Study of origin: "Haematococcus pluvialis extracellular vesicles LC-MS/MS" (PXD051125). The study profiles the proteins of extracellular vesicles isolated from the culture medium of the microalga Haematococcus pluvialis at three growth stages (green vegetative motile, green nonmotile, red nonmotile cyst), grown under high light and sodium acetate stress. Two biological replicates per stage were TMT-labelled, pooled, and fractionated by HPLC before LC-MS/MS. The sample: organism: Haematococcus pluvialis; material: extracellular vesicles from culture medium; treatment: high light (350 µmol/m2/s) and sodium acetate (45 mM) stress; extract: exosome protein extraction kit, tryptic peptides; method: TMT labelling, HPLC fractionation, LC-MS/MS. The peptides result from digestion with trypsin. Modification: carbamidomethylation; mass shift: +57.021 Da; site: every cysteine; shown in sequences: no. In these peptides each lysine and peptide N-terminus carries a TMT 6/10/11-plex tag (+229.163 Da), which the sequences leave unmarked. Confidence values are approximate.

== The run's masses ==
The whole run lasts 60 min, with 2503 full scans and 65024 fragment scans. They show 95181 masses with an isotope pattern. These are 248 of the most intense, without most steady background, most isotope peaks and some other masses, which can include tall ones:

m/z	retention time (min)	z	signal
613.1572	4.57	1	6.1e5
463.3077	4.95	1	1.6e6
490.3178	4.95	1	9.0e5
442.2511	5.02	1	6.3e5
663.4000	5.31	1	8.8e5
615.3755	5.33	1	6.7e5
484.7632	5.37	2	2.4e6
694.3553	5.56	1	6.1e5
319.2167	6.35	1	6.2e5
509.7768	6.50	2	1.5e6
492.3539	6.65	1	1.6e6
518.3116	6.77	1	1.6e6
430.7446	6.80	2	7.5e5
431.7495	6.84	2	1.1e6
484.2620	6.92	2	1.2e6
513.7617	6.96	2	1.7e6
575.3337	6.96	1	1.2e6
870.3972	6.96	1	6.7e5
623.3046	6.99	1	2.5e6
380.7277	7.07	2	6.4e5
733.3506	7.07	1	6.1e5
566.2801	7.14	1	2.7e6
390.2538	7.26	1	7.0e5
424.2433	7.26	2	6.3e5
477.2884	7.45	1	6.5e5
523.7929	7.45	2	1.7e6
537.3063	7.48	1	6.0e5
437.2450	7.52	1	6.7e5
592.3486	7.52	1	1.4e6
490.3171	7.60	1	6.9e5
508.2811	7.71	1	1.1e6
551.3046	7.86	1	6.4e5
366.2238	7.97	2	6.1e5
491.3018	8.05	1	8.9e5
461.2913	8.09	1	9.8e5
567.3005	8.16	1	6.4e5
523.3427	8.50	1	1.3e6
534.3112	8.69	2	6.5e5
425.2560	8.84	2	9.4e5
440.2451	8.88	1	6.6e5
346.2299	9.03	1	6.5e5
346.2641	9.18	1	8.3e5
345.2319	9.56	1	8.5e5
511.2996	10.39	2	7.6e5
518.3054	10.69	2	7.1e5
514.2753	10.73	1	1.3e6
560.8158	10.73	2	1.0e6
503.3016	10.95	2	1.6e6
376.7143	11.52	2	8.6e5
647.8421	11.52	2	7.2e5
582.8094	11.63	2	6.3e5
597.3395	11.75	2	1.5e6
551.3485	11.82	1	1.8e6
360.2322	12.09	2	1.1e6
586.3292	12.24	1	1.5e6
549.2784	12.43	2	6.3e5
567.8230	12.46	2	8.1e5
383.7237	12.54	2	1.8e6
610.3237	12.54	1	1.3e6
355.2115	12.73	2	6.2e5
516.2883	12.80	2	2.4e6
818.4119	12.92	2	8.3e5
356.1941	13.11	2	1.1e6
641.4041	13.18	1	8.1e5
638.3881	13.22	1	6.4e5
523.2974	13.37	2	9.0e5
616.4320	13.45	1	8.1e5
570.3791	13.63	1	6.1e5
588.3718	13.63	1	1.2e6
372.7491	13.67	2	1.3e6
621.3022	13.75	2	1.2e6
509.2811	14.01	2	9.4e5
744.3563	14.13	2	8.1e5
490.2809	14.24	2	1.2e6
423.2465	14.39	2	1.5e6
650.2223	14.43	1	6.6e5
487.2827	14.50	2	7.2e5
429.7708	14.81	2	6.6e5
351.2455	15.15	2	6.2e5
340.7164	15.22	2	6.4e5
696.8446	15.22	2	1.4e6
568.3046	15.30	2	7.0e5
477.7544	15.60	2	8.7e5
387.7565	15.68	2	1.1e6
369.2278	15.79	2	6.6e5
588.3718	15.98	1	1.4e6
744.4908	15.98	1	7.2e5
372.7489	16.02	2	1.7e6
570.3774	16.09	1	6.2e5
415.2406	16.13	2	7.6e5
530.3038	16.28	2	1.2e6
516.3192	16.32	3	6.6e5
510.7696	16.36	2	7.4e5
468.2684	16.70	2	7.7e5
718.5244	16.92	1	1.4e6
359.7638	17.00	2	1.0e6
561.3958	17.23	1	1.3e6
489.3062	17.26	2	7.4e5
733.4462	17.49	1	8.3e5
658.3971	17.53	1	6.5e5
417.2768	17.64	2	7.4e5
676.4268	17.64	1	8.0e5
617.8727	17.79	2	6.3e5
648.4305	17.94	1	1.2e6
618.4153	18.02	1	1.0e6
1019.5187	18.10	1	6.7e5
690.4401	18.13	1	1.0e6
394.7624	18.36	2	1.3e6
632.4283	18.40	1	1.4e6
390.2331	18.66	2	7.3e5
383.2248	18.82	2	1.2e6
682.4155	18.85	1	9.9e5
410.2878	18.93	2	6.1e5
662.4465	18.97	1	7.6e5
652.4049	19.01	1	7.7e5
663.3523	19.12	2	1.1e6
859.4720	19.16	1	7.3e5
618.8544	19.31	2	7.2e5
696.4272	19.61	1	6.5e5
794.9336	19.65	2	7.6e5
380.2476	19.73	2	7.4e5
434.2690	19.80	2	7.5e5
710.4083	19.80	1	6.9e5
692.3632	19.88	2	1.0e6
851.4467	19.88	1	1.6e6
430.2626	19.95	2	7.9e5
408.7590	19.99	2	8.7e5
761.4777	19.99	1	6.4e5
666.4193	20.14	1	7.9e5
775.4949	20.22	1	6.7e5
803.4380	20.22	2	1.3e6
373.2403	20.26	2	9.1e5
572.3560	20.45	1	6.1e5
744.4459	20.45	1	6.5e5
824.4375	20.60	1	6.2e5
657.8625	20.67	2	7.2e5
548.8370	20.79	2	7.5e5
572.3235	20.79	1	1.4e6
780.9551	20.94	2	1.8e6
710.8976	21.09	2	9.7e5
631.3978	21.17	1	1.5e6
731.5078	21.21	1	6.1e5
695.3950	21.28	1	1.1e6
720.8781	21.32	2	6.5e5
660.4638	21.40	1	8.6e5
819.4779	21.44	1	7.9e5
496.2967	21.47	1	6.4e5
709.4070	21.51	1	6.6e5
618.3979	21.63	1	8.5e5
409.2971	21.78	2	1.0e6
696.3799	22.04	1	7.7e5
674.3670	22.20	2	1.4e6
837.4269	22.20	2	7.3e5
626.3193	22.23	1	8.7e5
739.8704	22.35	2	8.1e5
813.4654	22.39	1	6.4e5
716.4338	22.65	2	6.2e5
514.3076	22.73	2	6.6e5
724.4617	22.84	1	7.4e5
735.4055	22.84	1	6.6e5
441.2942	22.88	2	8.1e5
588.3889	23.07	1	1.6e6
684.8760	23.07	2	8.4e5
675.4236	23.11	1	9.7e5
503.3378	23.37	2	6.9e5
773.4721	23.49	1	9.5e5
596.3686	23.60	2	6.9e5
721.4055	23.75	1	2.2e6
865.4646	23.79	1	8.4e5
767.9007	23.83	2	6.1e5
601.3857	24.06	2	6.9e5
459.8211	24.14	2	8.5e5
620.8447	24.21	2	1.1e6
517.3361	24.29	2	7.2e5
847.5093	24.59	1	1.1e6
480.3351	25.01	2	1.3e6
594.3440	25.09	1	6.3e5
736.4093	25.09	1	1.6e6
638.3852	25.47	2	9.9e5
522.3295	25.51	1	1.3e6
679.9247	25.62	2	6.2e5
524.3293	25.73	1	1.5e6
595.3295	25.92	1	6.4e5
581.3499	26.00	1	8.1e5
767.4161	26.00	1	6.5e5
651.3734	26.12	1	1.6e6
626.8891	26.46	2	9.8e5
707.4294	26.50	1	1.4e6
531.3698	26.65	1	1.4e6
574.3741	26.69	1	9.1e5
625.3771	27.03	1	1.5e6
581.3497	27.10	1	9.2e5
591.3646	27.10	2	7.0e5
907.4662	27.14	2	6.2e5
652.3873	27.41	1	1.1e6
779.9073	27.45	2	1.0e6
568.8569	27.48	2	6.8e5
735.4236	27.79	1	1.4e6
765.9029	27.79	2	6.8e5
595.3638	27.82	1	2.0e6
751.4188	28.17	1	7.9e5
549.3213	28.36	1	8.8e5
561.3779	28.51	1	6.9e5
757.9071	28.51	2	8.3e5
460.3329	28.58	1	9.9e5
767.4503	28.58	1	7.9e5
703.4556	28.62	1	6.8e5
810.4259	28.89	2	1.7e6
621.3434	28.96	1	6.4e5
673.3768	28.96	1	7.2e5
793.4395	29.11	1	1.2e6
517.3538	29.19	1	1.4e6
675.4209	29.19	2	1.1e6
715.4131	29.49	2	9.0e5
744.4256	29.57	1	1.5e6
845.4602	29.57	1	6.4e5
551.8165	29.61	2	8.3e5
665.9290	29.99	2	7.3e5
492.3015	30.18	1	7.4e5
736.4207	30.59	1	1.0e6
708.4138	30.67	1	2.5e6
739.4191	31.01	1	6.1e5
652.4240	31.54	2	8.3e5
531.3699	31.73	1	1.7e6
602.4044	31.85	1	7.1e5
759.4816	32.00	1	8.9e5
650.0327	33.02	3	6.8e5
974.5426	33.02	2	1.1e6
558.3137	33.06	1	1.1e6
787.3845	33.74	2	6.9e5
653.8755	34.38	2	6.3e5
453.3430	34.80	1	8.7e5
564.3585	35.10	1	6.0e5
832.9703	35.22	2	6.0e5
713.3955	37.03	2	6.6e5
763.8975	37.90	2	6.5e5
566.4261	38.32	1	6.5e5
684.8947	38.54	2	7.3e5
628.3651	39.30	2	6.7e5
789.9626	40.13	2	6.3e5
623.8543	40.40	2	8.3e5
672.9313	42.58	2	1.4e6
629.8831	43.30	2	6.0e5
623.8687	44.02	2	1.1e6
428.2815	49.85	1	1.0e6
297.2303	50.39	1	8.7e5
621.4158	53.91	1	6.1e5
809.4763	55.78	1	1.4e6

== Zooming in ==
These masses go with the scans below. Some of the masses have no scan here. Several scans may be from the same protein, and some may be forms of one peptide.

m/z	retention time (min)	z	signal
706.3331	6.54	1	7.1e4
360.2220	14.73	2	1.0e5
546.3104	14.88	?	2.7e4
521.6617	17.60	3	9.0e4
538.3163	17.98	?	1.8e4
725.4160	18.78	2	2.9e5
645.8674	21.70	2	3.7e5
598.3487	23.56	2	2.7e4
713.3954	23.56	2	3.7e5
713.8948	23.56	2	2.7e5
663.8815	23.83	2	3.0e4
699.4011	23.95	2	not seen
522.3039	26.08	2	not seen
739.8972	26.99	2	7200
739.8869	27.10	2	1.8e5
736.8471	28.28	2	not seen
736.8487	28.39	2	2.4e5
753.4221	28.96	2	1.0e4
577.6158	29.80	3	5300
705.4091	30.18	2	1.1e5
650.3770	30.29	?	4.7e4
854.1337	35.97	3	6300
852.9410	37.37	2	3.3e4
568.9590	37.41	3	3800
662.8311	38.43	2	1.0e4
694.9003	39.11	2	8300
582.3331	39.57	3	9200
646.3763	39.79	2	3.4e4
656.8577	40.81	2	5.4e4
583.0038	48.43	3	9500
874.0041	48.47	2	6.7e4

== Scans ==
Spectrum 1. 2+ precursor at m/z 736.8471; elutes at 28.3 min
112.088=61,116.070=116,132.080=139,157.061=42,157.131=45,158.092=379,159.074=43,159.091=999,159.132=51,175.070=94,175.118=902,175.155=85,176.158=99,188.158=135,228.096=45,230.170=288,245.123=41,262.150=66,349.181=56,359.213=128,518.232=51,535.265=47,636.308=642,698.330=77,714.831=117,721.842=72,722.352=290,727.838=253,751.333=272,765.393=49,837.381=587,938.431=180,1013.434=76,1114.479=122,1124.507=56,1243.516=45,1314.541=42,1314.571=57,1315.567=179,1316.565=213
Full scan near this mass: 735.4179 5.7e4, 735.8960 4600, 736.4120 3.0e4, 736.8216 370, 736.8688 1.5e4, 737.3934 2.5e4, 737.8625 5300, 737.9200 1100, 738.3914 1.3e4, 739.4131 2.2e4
Likeliest peptide: ETFDDTWSSR 99%
Fragment annotation: immonium R-NH3 112.088, int(SS-H2O) 157.061, y1-NH3+ 158.092, immonium W 159.091, int(SS) 175.070, y1+ 175.118, intact tag 230.170, y2-NH3+ 245.123, y2+ 262.150, y3+ 349.181, b1+ 359.213, y4-NH3+ 518.232, y4+ 535.265, y5+ 636.308, b4+ 722.352, parent-H2O++ 727.838, y6+ 751.333, b5+ 837.381, b6+ 938.431, y8+ 1013.434, y9+ 1114.479, b7+ 1124.507

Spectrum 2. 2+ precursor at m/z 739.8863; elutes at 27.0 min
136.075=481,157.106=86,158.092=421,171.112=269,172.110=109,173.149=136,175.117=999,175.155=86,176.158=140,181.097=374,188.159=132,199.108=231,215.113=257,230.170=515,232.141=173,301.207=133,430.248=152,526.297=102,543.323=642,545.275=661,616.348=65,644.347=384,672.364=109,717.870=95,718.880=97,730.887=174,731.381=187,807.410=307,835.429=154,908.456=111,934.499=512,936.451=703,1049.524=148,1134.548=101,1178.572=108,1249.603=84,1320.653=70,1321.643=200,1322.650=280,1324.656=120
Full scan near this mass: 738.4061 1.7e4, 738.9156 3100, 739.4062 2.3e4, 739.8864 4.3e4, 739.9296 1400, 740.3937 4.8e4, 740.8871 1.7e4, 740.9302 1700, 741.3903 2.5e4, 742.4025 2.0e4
Likeliest peptide: AEDVYEPTIGR 99%
Fragment annotation: immonium Y 136.075, y1-H2O+ 157.106, y1-NH3+ 158.092, int(IG) 171.112, y1+ 175.117, int(PT-H2O) 181.097, int(PT) 199.108, y2-NH3+ 215.113, intact tag 230.170, y2+ 232.141, b1+ 301.207, b2+ 430.248, y5-NH3+ 526.297, y5+ 543.323, b3+ 545.275, a4+ 616.348, b4+ 644.347, y6+ 672.364, parent-H2O++ 730.887, parent-NH3++ 731.381, b5+ 807.410, y7+ 835.429, a6+ 908.456, y8+ 934.499, b6+ 936.451, y9+ 1049.524, b8+ 1134.548, y10+ 1178.572

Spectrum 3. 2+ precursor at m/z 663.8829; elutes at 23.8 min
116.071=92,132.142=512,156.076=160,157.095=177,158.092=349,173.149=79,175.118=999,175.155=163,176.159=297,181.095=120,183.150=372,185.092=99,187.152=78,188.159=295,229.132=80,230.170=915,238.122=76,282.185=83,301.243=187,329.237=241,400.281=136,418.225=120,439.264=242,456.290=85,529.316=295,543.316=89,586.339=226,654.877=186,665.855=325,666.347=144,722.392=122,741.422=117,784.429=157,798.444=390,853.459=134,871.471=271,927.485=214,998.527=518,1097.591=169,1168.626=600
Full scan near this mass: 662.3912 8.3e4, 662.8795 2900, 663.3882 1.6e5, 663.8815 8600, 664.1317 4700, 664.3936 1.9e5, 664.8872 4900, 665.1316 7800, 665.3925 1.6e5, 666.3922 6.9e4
Likeliest peptide: VAEGPTSPLAR 99%
Fragment annotation: int(SP-CO) 157.095, y1-NH3+ 158.092, y1+ 175.118, int(SP) 185.092, y2-NH3+ 229.132, intact tag 230.170, a1+ 301.243, b1+ 329.237, b2+ 400.281, y4-NH3+ 439.264, y4+ 456.290, b3+ 529.316, y5+ 543.316, b4+ 586.339, parent-H2O++ 654.877, y7+ 741.422, b6+ 784.429, y8+ 798.444, b7-H2O+ 853.459, b7+ 871.471, y9+ 927.485, y10+ 998.527

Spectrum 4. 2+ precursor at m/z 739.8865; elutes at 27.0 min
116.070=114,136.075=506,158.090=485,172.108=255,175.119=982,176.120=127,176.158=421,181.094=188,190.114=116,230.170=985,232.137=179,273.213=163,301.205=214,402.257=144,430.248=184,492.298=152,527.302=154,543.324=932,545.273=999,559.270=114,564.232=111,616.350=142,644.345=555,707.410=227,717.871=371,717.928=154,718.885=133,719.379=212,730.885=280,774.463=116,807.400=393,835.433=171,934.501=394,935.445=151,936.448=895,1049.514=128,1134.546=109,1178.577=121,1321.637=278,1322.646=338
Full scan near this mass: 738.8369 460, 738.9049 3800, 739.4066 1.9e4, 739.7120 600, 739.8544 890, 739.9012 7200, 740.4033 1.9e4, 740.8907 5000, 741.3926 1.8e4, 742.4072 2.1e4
The same precursor as scan 2 and at about the same time. Shared peaks include scan 2's b8+, y1+, y2+, y5+, y7+, y8+, y9+ and y10+.
Likeliest peptide: AEDVYEPTIGR 99%
Fragment annotation: immonium Y 136.075, y1-NH3+ 158.090, y1+ 175.119, y1+ 13C 176.120, intact tag 230.170, y2+ 232.137, a1+ 273.213, b1+ 301.205, a2+ 402.257, b2+ 430.248, y5+ 543.324, b3+ 545.273, a4+ 616.350, b4+ 644.345, parent-H2O++ 730.885, b5+ 807.400, y7+ 835.433, y8+ 934.501, b6+ 936.448, y9+ 1049.514, b8+ 1134.546, y10+ 1178.577

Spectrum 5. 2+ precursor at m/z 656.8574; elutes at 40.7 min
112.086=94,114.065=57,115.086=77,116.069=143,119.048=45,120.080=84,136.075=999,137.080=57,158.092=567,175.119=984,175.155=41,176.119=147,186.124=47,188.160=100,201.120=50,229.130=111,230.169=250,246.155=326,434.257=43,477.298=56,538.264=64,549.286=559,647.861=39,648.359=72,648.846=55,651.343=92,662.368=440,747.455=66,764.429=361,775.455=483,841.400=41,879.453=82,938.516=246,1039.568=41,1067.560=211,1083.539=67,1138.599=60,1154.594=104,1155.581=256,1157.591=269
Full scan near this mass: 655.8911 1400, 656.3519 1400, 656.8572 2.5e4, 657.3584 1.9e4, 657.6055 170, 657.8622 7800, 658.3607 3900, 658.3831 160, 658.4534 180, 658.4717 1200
Likeliest peptide: GFDIIYEAR 99%
Fragment annotation: immonium R-NH3 112.086, immonium F 120.080, immonium Y 136.075, immonium Y 13C 137.080, y1-NH3+ 158.092, y1+ 175.119, y2-NH3+ 229.130, intact tag 230.169, y2+ 246.155, b2+ 434.257, y4+ 538.264, b3+ 549.286, y5+ 651.343, b4+ 662.368, a5+ 747.455, y6+ 764.429, b5+ 775.455, y7+ 879.453, b6+ 938.516, a7+ 1039.568, b7+ 1067.560, b8+ 1138.599

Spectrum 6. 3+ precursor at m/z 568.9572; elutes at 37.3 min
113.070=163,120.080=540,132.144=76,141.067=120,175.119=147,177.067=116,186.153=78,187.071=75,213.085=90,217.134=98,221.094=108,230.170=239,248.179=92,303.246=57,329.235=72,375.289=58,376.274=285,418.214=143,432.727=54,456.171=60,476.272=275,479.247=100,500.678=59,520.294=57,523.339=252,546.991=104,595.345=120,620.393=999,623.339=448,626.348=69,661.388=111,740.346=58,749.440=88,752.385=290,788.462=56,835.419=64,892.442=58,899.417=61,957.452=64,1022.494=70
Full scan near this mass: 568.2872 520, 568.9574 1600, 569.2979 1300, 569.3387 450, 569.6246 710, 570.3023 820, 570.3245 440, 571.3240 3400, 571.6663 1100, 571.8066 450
Likeliest peptide: VM[+15.9949]FEM[+15.9949]GEPFK 90%
Fragment annotation: immonium F 120.080, int(GE) 187.071, intact tag 230.170, b1+ 329.235, y1+ 376.274, b2+ 476.272, y2+ 523.339, a3+ 595.345, y3+ 620.393, b3+ 623.339, y4+ 749.440, b4+ 752.385, b5-CH4SO+ 835.419, b6-CH4SO+ 892.442, b5+ 899.417

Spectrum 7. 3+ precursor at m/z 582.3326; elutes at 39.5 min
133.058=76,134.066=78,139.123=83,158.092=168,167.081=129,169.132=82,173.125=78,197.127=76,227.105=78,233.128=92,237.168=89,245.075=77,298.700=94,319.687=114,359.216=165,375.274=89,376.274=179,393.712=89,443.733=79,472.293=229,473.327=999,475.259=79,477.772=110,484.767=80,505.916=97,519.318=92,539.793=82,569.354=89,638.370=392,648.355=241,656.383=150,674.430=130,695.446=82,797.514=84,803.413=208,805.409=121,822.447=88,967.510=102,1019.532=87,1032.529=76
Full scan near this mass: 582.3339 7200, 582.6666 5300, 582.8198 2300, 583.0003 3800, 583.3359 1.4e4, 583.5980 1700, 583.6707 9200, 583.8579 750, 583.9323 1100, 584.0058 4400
Likeliest peptide: ELPSM[+15.9949]LDQLPK 99%
Fragment annotation: y2++ 237.168, b1+ 359.216, y1+ 376.274, b2+ 472.293, y2+ 473.327, b3+ 569.354, b4-H2O+ 638.370, b4+ 656.383, b5+ 803.413

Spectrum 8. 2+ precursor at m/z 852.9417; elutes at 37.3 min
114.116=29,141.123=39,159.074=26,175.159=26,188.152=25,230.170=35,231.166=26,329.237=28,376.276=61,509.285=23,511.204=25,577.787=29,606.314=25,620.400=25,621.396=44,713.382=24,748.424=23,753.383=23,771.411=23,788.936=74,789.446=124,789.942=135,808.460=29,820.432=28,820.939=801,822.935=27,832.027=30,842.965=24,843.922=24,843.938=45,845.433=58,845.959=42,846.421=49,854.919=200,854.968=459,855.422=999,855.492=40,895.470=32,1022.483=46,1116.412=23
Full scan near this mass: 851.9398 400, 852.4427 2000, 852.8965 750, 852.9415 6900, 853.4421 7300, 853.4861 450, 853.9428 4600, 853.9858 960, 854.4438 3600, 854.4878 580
The same neutral mass as scan 6, in a different charge state and at about the same time. Recurring here: scan 6's b1+, y1+ and y3+.
Likeliest peptide: VM[+15.9949]FEM[+15.9949]GEPFK 90%
Fragment annotation: intact tag 230.170, b1+ 329.237, y1+ 376.276, y3+ 620.400, y5-NH3+ 789.446, parent-CH4SO++ 820.939, parent-H2O++ 843.938

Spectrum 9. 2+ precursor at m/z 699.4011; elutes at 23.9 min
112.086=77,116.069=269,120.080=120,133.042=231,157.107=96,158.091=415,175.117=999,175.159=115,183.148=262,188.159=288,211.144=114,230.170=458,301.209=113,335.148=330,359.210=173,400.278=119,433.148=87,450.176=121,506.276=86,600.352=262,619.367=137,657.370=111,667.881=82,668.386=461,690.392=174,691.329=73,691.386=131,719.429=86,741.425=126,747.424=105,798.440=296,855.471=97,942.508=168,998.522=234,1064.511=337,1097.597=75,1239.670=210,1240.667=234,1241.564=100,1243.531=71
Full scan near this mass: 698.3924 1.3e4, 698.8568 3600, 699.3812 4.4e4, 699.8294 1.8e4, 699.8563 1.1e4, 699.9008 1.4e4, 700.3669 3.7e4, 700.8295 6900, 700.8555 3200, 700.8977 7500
Relative to scan 3, this peptide measures about 71.04 Da heavier. The peaks in common include that scan's y1+, y7+, y8+ and y10+. Shifted by that mass: that scan's b1+ to 400.278 (b2+ here), b3+ to 600.352 (b4+ here), b4+ to 657.370 (b5+ here), b6+ to 855.471 (b7+ here), b7+ to 942.508 (b8+ here).
Likeliest peptide: AVAEGPTSPLAR 99%
Fragment annotation: immonium R-NH3 112.086, y1-H2O+ 157.107, y1-NH3+ 158.091, y1+ 175.117, intact tag 230.170, b1+ 301.209, b2+ 400.278, b4+ 600.352, b5+ 657.370, parent-H2O++ 690.392, y7+ 741.425, y8+ 798.440, b7+ 855.471, b8+ 942.508, y10+ 998.522, y11+ 1097.597

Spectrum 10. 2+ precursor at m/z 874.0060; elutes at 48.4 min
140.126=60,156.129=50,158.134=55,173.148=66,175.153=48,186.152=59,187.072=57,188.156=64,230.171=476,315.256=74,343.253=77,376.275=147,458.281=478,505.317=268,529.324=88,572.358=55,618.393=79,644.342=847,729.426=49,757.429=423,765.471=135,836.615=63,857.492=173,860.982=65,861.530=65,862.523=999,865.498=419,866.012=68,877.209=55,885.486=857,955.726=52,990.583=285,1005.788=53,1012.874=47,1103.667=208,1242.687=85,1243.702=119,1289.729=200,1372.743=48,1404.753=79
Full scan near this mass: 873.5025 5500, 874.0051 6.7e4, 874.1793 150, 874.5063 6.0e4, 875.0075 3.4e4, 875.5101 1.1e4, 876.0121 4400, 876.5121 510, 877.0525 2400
Likeliest peptide: IDADLQPFIEK 99%
Fragment annotation: int(DA) 187.072, intact tag 230.171, a1+ 315.256, b1+ 343.253, y1+ 376.275, b2+ 458.281, y2+ 505.317, b3+ 529.324, y3+ 618.393, b4+ 644.342, b5+ 757.429, y4+ 765.471, a6+ 857.492, y5+ 862.523, parent-NH3++ 865.498, b6+ 885.486, y6+ 990.583, y7+ 1103.667, b9+ 1242.687, y9+ 1289.729, y10+ 1404.753

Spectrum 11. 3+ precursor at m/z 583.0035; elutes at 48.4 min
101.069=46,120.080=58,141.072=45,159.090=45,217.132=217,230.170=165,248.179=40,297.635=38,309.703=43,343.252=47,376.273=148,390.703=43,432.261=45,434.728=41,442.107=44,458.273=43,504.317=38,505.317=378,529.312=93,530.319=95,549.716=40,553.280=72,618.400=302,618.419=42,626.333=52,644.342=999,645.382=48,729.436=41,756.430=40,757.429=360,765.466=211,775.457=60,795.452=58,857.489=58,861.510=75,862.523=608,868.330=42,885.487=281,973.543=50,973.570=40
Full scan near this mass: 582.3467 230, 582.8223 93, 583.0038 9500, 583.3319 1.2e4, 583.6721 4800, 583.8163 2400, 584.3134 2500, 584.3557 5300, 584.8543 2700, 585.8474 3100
The same neutral mass as scan 10, in a different charge state and at about the same time. Recurring here: that scan's b4+, b5+, b6+, y1+, y2+, y3+, y4+ and y5+.
Likeliest peptide: IDADLQPFIEK 99%
Fragment annotation: immonium Q 101.069, immonium F 120.080, intact tag 230.170, y3++ 309.703, b1+ 343.252, y1+ 376.273, b2+ 458.273, y2+ 505.317, b3+ 529.312, y3+ 618.400, b4-H2O+ 626.333, b4+ 644.342, b5+ 757.429, y4+ 765.466, a6+ 857.489, y5+ 862.523, b6+ 885.487, y6-NH3+ 973.543

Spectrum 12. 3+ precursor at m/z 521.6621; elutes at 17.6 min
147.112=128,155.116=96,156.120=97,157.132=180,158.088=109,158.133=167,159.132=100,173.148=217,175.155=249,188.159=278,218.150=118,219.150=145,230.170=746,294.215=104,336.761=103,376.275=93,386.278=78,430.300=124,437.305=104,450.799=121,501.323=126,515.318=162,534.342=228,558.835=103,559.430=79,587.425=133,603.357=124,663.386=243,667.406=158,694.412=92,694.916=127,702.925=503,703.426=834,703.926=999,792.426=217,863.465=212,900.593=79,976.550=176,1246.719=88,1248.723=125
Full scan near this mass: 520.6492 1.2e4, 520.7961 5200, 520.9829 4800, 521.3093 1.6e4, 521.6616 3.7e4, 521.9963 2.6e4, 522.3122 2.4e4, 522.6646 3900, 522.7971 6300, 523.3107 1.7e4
Likeliest peptide: KLAEESAK 99%
Fragment annotation: intact tag 230.170, b1++ 294.215, y1+ 376.275, b3++ 386.278, b4++ 450.799, b5++ 515.318, y3+ 534.342, b6++ 558.835, a1+ 559.430, b1+ 587.425, y4+ 663.386, y5+ 792.426, y6+ 863.465, b4+ 900.593, y7+ 976.550

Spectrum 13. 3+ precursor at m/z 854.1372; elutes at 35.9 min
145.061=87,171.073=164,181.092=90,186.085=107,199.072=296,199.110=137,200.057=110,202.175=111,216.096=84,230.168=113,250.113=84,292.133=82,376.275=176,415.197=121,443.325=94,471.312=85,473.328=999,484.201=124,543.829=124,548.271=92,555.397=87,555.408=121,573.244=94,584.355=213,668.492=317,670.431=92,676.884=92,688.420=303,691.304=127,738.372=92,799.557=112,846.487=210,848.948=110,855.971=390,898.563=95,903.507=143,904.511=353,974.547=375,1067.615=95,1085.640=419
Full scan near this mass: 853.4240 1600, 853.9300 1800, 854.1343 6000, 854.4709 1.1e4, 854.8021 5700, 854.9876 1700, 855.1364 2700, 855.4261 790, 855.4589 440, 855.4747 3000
Likeliest peptide: VIIINDTSPTSSEAGSASQPK 90%
Fragment annotation: int(GS) 145.061, int(PT) 199.110, int(SQ) 216.096, intact tag 230.168, y1+ 376.275, y2+ 473.328, b3+ 555.408, y3-NH3+ 584.355, b4+ 668.492, y4+ 688.420, y13++ 738.372, y6+ 846.487, y7+ 903.507, y8+ 974.547, b8+ 1085.640

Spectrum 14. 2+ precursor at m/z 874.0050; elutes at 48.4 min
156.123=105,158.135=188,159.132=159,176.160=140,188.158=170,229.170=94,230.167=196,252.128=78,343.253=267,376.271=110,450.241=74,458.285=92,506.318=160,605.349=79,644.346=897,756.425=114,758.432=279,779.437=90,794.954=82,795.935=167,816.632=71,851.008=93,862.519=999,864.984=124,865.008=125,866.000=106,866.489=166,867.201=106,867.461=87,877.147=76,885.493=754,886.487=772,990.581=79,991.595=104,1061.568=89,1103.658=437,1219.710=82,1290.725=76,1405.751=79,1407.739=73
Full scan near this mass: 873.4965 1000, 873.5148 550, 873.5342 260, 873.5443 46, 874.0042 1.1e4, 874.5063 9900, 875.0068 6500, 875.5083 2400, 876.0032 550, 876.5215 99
Same precursor as scan 10 and at about the same time. Shared peaks include scan 10's b1+, b2+, b4+, b6+, y1+, y5+, y6+ and y7+.
Likeliest peptide: IDADLQPFIEK 99%
Fragment annotation: intact tag 230.167, b1+ 343.253, y1+ 376.271, b2+ 458.285, b4+ 644.346, y5+ 862.519, parent-H2O++ 865.008, b6-H2O+ 867.461, b6+ 885.493, y6+ 990.581, y7+ 1103.658

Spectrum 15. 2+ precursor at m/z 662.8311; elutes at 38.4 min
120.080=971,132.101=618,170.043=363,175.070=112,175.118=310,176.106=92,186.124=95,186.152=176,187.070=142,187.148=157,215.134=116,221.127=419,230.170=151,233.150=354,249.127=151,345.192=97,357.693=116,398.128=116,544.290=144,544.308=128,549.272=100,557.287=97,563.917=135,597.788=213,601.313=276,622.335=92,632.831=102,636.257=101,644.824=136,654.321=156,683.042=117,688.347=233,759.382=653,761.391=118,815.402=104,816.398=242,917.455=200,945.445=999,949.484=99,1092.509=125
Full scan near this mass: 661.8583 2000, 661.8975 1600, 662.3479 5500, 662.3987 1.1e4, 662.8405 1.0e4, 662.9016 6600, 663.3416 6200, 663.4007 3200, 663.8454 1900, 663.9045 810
Likeliest peptide: QADGSAGEFTL 99%
Fragment annotation: immonium F 120.080, y1+ 132.101, int(AD) 187.070, intact tag 230.170, y2+ 233.150, b3+ 544.290, b4+ 601.313, parent-NH3++ 654.321, b5+ 688.347, b6+ 759.382, b7+ 816.398, a8+ 917.455, b8+ 945.445, b9+ 1092.509

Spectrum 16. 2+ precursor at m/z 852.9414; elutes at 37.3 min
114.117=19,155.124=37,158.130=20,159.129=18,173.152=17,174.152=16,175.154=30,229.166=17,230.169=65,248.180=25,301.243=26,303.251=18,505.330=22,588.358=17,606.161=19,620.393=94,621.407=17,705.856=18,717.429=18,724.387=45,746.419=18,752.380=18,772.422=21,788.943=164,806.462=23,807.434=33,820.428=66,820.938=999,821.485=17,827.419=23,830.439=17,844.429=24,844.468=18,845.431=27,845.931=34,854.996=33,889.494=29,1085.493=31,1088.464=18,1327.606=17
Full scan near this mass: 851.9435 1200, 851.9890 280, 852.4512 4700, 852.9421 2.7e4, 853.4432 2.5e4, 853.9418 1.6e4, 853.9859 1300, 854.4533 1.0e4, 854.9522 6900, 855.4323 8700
Likeliest peptide: VM[+15.9949]FEM[+15.9949]GEPFK 90%
Fragment annotation: intact tag 230.169, a1+ 301.243, y2-H2O+ 505.330, y3+ 620.393, a4+ 724.387, b4+ 752.380, y5+ 806.462, parent-CH4SO++ 820.938, parent-NH3++ 844.429, y6-CH4SO+ 889.494, b7+ 1085.493

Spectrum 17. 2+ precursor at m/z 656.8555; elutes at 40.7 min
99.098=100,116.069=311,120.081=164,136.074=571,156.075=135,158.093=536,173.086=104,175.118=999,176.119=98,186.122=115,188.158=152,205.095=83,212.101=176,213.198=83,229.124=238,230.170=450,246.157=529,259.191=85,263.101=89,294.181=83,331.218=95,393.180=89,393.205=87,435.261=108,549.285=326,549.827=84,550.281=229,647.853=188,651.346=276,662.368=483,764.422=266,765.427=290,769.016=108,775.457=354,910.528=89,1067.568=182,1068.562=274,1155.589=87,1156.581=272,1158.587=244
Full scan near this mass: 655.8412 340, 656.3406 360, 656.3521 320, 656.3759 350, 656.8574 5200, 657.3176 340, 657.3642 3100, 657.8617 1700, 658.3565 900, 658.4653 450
The same precursor as scan 5 and at about the same time. Recurring here: scan 5's b3+, b4+, b5+, b7+, y1+, y2+, y5+ and y6+.
Likeliest peptide: GFDIIYEAR 98%
Fragment annotation: immonium F 120.081, immonium Y 136.074, y1-NH3+ 158.093, y1+ 175.118, y1+ 13C 176.119, intact tag 230.170, y2+ 246.157, int(FD) 263.101, b3+ 549.285, parent-H2O++ 647.853, y5+ 651.346, b4+ 662.368, y6+ 764.422, b5+ 775.457, b7+ 1067.568

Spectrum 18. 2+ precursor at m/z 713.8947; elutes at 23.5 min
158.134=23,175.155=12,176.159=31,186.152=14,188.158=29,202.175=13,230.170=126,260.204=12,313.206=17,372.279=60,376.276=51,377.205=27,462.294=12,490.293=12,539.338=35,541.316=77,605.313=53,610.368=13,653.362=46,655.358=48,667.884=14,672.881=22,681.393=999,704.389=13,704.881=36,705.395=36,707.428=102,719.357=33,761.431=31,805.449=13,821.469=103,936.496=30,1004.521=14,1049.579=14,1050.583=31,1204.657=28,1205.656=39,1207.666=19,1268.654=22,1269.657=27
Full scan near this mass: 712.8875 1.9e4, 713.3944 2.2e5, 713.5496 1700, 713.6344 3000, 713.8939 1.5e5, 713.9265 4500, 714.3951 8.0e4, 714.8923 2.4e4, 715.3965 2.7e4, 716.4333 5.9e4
Likeliest peptide: M[+15.9949]IDNPAYK via the M+1 peak 99%
Fragment annotation: intact tag 230.170, y1+ 376.276, b1+ 377.205, a2+ 462.294, b2+ 490.293, y2+ 539.338, b3-CH4SO+ 541.316, b3+ 605.313, y3+ 610.368, b4-CH4SO+ 655.358, parent-CH4SO++ 681.393, parent-H2O++ 704.389, parent-NH3++ 704.881, y4+ 707.428, b4+ 719.357, y5+ 821.469, y6+ 936.496, y7+ 1049.579, y7+ 13C 1050.583

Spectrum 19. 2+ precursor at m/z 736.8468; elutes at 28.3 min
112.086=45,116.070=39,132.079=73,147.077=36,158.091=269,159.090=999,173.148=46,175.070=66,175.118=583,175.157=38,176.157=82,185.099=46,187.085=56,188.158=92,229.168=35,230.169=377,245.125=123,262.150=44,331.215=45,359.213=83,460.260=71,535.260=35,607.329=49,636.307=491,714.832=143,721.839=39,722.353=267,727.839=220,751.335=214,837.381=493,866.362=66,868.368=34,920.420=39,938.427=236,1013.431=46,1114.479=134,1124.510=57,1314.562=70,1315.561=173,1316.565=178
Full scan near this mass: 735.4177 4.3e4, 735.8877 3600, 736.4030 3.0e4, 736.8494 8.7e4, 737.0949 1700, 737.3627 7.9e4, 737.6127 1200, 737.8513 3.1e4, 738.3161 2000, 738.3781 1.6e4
Same precursor as scan 1 and at about the same time. Shared peaks include scan 1's b7+, y1+, y2+, y4+, y5+, y6+, y8+ and y9+.
Likeliest peptide: ETFDDTWSSR 99%
Fragment annotation: immonium R-NH3 112.086, int(SS-CO) 147.077, y1-NH3+ 158.091, immonium W 159.090, int(SS) 175.070, y1+ 175.118, intact tag 230.169, y2-NH3+ 245.125, y2+ 262.150, a1+ 331.215, b1+ 359.213, b2+ 460.260, y4+ 535.260, b3+ 607.329, y5+ 636.307, b4+ 722.353, parent-H2O++ 727.839, y6+ 751.335, b5+ 837.381, y7+ 866.362, b6-H2O+ 920.420, b6+ 938.427, y8+ 1013.431, y9+ 1114.479, b7+ 1124.510

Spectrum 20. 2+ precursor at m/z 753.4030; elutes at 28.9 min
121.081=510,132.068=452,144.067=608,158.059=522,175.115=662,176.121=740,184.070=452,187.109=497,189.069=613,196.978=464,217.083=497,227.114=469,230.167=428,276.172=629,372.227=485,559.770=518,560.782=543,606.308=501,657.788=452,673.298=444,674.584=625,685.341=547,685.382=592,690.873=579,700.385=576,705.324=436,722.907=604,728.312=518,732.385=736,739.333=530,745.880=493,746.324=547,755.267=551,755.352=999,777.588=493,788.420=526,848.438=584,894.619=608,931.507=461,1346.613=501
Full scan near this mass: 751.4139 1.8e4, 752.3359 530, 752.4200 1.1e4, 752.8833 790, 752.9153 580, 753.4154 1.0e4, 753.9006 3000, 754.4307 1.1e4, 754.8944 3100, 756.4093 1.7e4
Likeliest peptide: SYLELPHFN[+0.9840]R 50% or SYLELPHFNR via the M+1 peak 10%
The 1 Da shift has two readings: isotope or deamidation.
Fragment annotation (best match): none

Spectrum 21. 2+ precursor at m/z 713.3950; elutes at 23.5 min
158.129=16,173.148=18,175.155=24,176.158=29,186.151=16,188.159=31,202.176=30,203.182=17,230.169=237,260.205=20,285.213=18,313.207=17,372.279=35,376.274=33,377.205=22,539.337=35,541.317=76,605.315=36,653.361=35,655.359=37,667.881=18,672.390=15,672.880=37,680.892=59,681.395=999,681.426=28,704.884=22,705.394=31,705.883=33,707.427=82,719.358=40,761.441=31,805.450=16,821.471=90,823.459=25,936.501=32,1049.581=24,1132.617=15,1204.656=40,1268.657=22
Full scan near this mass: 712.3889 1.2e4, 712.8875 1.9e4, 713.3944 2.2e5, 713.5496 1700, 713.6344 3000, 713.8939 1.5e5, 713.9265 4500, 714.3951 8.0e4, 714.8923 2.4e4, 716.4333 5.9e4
Likeliest peptide: M[+15.9949]IDNPAYK 99%
Fragment annotation: intact tag 230.169, y1+ 376.274, b1+ 377.205, y2+ 539.337, b3-CH4SO+ 541.317, b3+ 605.315, b4-CH4SO+ 655.359, parent-CH4SO++ 681.395, parent-NH3++ 704.884, y4+ 707.427, b4+ 719.358, y5+ 821.471, y6+ 936.501, y7+ 1049.581

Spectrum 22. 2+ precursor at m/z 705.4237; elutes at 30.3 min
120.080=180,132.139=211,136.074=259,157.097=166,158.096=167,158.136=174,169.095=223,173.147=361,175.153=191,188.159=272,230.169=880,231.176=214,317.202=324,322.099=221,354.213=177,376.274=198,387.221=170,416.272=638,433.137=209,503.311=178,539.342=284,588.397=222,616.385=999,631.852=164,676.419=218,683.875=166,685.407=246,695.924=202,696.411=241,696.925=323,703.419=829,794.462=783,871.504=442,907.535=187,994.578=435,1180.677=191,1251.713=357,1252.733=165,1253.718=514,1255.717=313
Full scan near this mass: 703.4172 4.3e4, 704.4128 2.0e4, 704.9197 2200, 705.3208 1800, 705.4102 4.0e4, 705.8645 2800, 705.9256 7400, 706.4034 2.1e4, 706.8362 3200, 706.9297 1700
Likeliest peptide: SVSLSPAYK 99%
Fragment annotation: immonium Y 136.074, int(PA) 169.095, intact tag 230.169, b1+ 317.202, y4++ 354.213, y1+ 376.274, int(VSLS) 387.221, b2+ 416.272, b3+ 503.311, y2+ 539.342, b4+ 616.385, b5-H2O+ 685.407, parent-H2O++ 696.411, b5+ 703.419, y5+ 794.462, b7+ 871.504, y6+ 907.535, y7+ 994.578

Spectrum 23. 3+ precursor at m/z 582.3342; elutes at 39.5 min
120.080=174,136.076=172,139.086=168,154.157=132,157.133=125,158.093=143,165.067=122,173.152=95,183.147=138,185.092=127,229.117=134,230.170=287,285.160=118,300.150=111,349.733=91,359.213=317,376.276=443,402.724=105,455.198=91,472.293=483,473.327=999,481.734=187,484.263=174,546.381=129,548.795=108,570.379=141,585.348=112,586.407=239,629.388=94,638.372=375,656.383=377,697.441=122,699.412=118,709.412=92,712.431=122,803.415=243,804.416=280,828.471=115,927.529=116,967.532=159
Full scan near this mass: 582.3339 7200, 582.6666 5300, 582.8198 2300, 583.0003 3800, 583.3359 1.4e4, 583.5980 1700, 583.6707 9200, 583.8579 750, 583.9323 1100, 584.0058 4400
The same precursor as scan 7 and at about the same time. Shared peaks include scan 7's b1+, b2+, b4+, b5+, y1+ and y2+.
Likeliest peptide: ELPSM[+15.9949]LDQLPK 99%
Fragment annotation: int(PS) 185.092, int(LD) 229.117, intact tag 230.170, b1+ 359.213, y1+ 376.276, b2+ 472.293, y2+ 473.327, y3+ 586.407, b4-H2O+ 638.372, b4+ 656.383, y4-NH3+ 697.441, b5+ 803.415, b7-CH4SO+ 967.532

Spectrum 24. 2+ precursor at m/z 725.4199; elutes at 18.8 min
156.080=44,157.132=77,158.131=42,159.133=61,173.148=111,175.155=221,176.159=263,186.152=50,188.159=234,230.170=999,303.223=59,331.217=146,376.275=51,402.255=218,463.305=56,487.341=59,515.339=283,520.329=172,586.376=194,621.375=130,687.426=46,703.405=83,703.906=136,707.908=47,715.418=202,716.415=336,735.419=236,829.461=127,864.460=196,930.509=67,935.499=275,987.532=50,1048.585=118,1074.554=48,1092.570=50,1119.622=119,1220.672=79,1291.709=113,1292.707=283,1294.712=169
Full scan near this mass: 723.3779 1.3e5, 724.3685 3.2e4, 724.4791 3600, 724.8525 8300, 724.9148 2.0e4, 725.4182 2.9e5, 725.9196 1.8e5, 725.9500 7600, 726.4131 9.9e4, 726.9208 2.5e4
Likeliest peptide: TALAENTGSK 99%
Fragment annotation: intact tag 230.170, a1+ 303.223, b1+ 331.217, y1+ 376.275, b2+ 402.255, y2+ 463.305, a3+ 487.341, b3+ 515.339, y3+ 520.329, b4+ 586.376, y4+ 621.375, a5+ 687.426, b5+ 715.418, parent-H2O++ 716.415, y5+ 735.419, b6+ 829.461, y6+ 864.460, b7+ 930.509, y7+ 935.499, b8+ 987.532, y8+ 1048.585, b9+ 1074.554, y9+ 1119.622

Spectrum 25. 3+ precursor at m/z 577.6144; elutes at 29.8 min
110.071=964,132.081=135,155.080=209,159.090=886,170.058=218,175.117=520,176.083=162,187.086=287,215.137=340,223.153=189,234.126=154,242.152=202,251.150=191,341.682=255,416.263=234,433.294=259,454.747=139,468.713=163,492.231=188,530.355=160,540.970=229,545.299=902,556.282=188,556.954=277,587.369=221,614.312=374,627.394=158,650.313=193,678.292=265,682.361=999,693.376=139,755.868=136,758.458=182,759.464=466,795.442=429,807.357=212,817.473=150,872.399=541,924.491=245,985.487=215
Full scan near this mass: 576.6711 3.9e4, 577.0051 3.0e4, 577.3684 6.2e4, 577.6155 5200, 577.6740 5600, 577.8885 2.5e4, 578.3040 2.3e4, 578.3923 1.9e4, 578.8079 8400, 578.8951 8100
Likeliest peptide: DM[+15.9949]WEELHELQR 99%
Fragment annotation: immonium H 110.071, immonium W 159.090, y1+ 175.117, int(LH-CO) 223.153, int(LH) 251.150, y5++ 341.682, y3+ 416.263, b2+ 492.231, y4+ 545.299, parent-CH4SO+++ 556.282, b3-CH4SO+ 614.312, a3+ 650.313, y5+ 682.361, y6+ 795.442, b4+ 807.357, b5-CH4SO+ 872.399, y7+ 924.491

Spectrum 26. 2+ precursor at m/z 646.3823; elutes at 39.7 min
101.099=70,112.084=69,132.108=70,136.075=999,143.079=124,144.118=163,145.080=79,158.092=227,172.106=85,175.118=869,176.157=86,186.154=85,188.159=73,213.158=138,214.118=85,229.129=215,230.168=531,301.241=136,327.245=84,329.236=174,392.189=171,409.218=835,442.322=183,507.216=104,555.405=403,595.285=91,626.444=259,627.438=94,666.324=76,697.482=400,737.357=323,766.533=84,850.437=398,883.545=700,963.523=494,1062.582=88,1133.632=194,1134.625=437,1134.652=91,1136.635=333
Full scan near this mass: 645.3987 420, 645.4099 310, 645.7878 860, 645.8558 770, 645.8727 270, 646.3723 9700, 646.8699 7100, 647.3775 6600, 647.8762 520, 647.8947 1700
Likeliest peptide: VLLAAADYAR 99%
Fragment annotation: immonium Y 136.075, int(AA) 143.079, y1-NH3+ 158.092, y1+ 175.118, int(AAA) 214.118, y2-NH3+ 229.129, intact tag 230.168, a1+ 301.241, b1+ 329.236, y3-NH3+ 392.189, y3+ 409.218, b2+ 442.322, y4-NH3+ 507.216, b3+ 555.405, y5+ 595.285, b4+ 626.444, y6+ 666.324, b5+ 697.482, y7+ 737.357, y8+ 850.437, b7+ 883.545, y9+ 963.523

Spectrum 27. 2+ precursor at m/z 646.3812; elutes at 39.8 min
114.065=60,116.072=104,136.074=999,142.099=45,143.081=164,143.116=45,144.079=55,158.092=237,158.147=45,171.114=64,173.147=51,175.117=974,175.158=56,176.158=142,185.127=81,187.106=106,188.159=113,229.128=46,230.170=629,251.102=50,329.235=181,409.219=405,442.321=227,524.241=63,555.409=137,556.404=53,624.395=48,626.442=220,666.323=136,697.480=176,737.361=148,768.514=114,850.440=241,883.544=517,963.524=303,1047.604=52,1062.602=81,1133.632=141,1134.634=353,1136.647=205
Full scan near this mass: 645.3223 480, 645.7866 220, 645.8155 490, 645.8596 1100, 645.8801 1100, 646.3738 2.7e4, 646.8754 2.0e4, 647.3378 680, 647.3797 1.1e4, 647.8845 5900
The same precursor as scan 26 and at about the same time. Recurring here: scan 26's b5+, b7+, y1+, y3+, y6+, y7+, y8+ and y9+.
Likeliest peptide: VLLAAADYAR 99%
Fragment annotation: immonium Y 136.074, int(AA) 143.081, y1-NH3+ 158.092, y1+ 175.117, int(LA) 185.127, y2-NH3+ 229.128, intact tag 230.170, b1+ 329.235, y3+ 409.219, b2+ 442.321, y4+ 524.241, b3+ 555.409, b4+ 626.442, y6+ 666.323, b5+ 697.480, y7+ 737.361, b6+ 768.514, y8+ 850.440, b7+ 883.544, y9+ 963.524

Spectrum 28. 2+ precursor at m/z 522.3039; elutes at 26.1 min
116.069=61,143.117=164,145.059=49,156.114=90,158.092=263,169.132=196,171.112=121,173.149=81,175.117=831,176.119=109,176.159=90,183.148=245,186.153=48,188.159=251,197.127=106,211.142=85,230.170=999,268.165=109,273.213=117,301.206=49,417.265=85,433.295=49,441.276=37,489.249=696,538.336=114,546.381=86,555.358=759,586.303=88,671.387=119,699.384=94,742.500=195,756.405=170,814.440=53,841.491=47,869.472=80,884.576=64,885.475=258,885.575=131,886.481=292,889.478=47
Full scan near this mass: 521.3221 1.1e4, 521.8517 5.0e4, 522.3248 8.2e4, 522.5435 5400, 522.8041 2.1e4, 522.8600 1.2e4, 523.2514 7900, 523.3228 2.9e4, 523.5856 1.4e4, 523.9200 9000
Likeliest peptide: GSDPLGLR 98%
Fragment annotation: int(LG-CO) 143.117, y1-NH3+ 158.092, int(LG) 171.112, y1+ 175.117, y1+ 13C 176.119, int(PL-CO) 183.148, int(PL) 211.142, intact tag 230.170, int(PLG) 268.165, y4-NH3+ 441.276, b3+ 489.249, y5-NH3+ 538.336, y5+ 555.358, b4+ 586.303, a5+ 671.387, b5+ 699.384, b6+ 756.405

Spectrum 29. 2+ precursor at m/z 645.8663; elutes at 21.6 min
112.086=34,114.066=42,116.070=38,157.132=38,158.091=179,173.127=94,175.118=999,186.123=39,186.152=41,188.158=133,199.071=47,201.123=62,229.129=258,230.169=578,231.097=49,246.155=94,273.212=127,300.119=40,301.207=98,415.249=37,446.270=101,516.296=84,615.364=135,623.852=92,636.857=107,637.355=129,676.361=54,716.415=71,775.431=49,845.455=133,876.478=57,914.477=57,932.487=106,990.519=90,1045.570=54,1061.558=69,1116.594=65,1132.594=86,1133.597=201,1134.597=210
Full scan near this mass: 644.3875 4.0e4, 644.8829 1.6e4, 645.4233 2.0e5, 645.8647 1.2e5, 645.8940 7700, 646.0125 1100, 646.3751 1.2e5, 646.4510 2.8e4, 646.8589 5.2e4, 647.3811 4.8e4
Likeliest peptide: ANTVTESLAR 99%
Fragment annotation: immonium R-NH3 112.086, y1-NH3+ 158.091, int(TV-CO) 173.127, y1+ 175.118, int(TV) 201.123, y2-NH3+ 229.129, intact tag 230.169, int(TE) 231.097, y2+ 246.155, a1+ 273.212, b1+ 301.207, b2+ 415.249, y4+ 446.270, b3+ 516.296, b4+ 615.364, parent-H2O++ 636.857, parent-NH3++ 637.355, y6+ 676.361, b5+ 716.415, y7+ 775.431, b6+ 845.455, y8+ 876.478, b7-H2O+ 914.477, b7+ 932.487, y9+ 990.519, b8+ 1045.570

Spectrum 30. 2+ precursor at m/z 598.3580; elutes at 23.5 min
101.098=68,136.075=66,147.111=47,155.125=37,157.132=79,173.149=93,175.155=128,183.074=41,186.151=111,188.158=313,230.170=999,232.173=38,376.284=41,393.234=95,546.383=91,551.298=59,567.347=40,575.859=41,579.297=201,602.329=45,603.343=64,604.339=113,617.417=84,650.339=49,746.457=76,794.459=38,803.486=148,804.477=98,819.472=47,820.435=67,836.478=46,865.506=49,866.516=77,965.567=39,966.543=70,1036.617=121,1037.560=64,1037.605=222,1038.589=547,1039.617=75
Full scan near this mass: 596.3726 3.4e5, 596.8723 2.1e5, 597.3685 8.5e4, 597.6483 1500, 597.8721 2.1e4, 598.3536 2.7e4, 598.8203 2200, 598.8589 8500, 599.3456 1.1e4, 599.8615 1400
Likeliest peptide: YGEAGLK 99%
Fragment annotation: immonium Y 136.075, intact tag 230.170, b1+ 393.234, y3+ 546.383, a3+ 551.298, b3+ 579.297, y4+ 617.417, b4+ 650.339, y5+ 746.457, y6+ 803.486, b6+ 820.435

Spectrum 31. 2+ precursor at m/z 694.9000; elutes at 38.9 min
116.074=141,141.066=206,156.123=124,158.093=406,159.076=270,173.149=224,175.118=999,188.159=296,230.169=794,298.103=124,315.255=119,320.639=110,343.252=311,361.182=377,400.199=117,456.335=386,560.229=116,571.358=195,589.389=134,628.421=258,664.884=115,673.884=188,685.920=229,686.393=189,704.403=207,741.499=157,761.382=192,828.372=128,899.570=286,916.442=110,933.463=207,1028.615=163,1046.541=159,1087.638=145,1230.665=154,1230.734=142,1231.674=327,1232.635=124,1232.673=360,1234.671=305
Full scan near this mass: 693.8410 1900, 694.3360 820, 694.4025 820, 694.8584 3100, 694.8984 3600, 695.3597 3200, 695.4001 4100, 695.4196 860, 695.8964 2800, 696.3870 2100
Likeliest peptide: LITALASEGER 99%
Fragment annotation: int(AS-H2O) 141.066, y1-NH3+ 158.093, int(AS) 159.076, y1+ 175.118, intact tag 230.169, a1+ 315.255, b1+ 343.252, y3+ 361.182, b2+ 456.335, y5-NH3+ 560.229, b4+ 628.421, b5+ 741.499, y7+ 761.382, b7+ 899.570, y9-NH3+ 916.442, y9+ 933.463, b8+ 1028.615, y10+ 1046.541

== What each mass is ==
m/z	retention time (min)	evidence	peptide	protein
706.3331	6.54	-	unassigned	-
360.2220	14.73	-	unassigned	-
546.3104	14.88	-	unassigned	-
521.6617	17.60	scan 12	KLAEESAK	Calreticulin (A0A699ZXY6)
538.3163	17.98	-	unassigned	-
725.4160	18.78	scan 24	TALAENTGSK	PCI domain-containing protein (A0A699YG05)
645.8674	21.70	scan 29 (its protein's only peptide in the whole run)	ANTVTESLAR	Ferritin (A0A699Z3W2) (rests on one peptide)
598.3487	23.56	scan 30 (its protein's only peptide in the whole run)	YGEAGLK	Uncharacterized protein (A0A6A0AFH3) (rests on one peptide)
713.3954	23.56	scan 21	M[+15.9949]IDNPAYK	Calreticulin (A0A699ZXY6)
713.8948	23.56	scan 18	M[+15.9949]IDNPAYK via the M+1 peak	Calreticulin (A0A699ZXY6)
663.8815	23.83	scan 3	VAEGPTSPLAR	Uncharacterized protein (A0A699YH90)
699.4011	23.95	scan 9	AVAEGPTSPLAR	Uncharacterized protein (A0A699YH90)
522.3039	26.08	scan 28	GSDPLGLR	Uncharacterized protein (A0A699YH90)
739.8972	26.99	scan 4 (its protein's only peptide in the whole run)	AEDVYEPTIGR	Protein YELLOW STRIPE LIKE 6 (A0A699Z8L1) (rests on one peptide)
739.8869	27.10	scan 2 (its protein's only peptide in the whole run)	AEDVYEPTIGR	Protein YELLOW STRIPE LIKE 6 (A0A699Z8L1) (rests on one peptide)
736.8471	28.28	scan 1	ETFDDTWSSR	Calreticulin (A0A699ZXY6)
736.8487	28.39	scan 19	ETFDDTWSSR	Calreticulin (A0A699ZXY6)
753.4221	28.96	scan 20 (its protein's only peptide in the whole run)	SYLELPHFN[+0.9840]R (only a guess)	AAA+ ATPase domain-containing protein (A0A699YYZ5), if the peptide is right (rests on one peptide)
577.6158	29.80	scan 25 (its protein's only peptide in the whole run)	DM[+15.9949]WEELHELQR	Uncharacterized protein (A0A699ZAT1) (rests on one peptide)
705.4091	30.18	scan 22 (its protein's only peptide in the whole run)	SVSLSPAYK	Uncharacterized protein (A0A699YF05) (rests on one peptide)
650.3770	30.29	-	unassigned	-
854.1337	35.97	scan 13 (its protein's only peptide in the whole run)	VIIINDTSPTSSEAGSASQPK	Uncharacterized protein (A0A6A0AA68) (rests on one peptide)
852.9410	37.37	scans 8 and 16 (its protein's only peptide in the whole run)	VM[+15.9949]FEM[+15.9949]GEPFK	Aminotran_1_2 domain-containing protein (A0A699YGJ6) (rests on one peptide)
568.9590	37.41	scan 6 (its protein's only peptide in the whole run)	VM[+15.9949]FEM[+15.9949]GEPFK	Aminotran_1_2 domain-containing protein (A0A699YGJ6) (rests on one peptide)
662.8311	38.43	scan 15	QADGSAGEFTL	Calreticulin (A0A699ZXY6)
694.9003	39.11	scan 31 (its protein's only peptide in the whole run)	LITALASEGER	AAA+ ATPase domain-containing protein (A0A699YYZ5) (rests on one peptide)
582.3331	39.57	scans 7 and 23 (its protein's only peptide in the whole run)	ELPSM[+15.9949]LDQLPK	Uncharacterized protein (A0A699Z6N8) (rests on one peptide)
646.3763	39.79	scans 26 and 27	VLLAAADYAR	PCI domain-containing protein (A0A699YG05)
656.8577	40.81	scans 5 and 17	GFDIIYEAR	Chloroplast oxygen-evolving protein 3 (A0A699Z683)
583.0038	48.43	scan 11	IDADLQPFIEK	Chloroplast oxygen-evolving protein 3 (A0A699Z683)
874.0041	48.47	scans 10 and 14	IDADLQPFIEK	Chloroplast oxygen-evolving protein 3 (A0A699Z683)

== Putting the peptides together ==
- Scans 1, 12, 15, 18, 19 and 21: 4 peptides of Calreticulin (HaLaN_18045, A0A699ZXY6, Haematococcus lacustris). These scans cover residues 24-33, 41-51, 283-290 and 371-378 of its 411 residues.
- Scans 3, 9 and 28: 3 peptides of Uncharacterized protein (HaLaN_04703, A0A699YH90, Haematococcus lacustris). These scans cover residues 118-125 and 365-376 of its 659 residues.
- Scans 5, 10, 11, 14 and 17: 2 peptides of Chloroplast oxygen-evolving protein 3 (HaLaN_06397, A0A699Z683, Haematococcus lacustris). These scans cover residues 72-80 and 113-123 of its 204 residues.
- Scans 24, 26 and 27: 2 peptides of PCI domain-containing protein (HaLaN_00435, A0A699YG05, Haematococcus lacustris). These scans cover residues 28-37 and 214-223 of its 487 residues.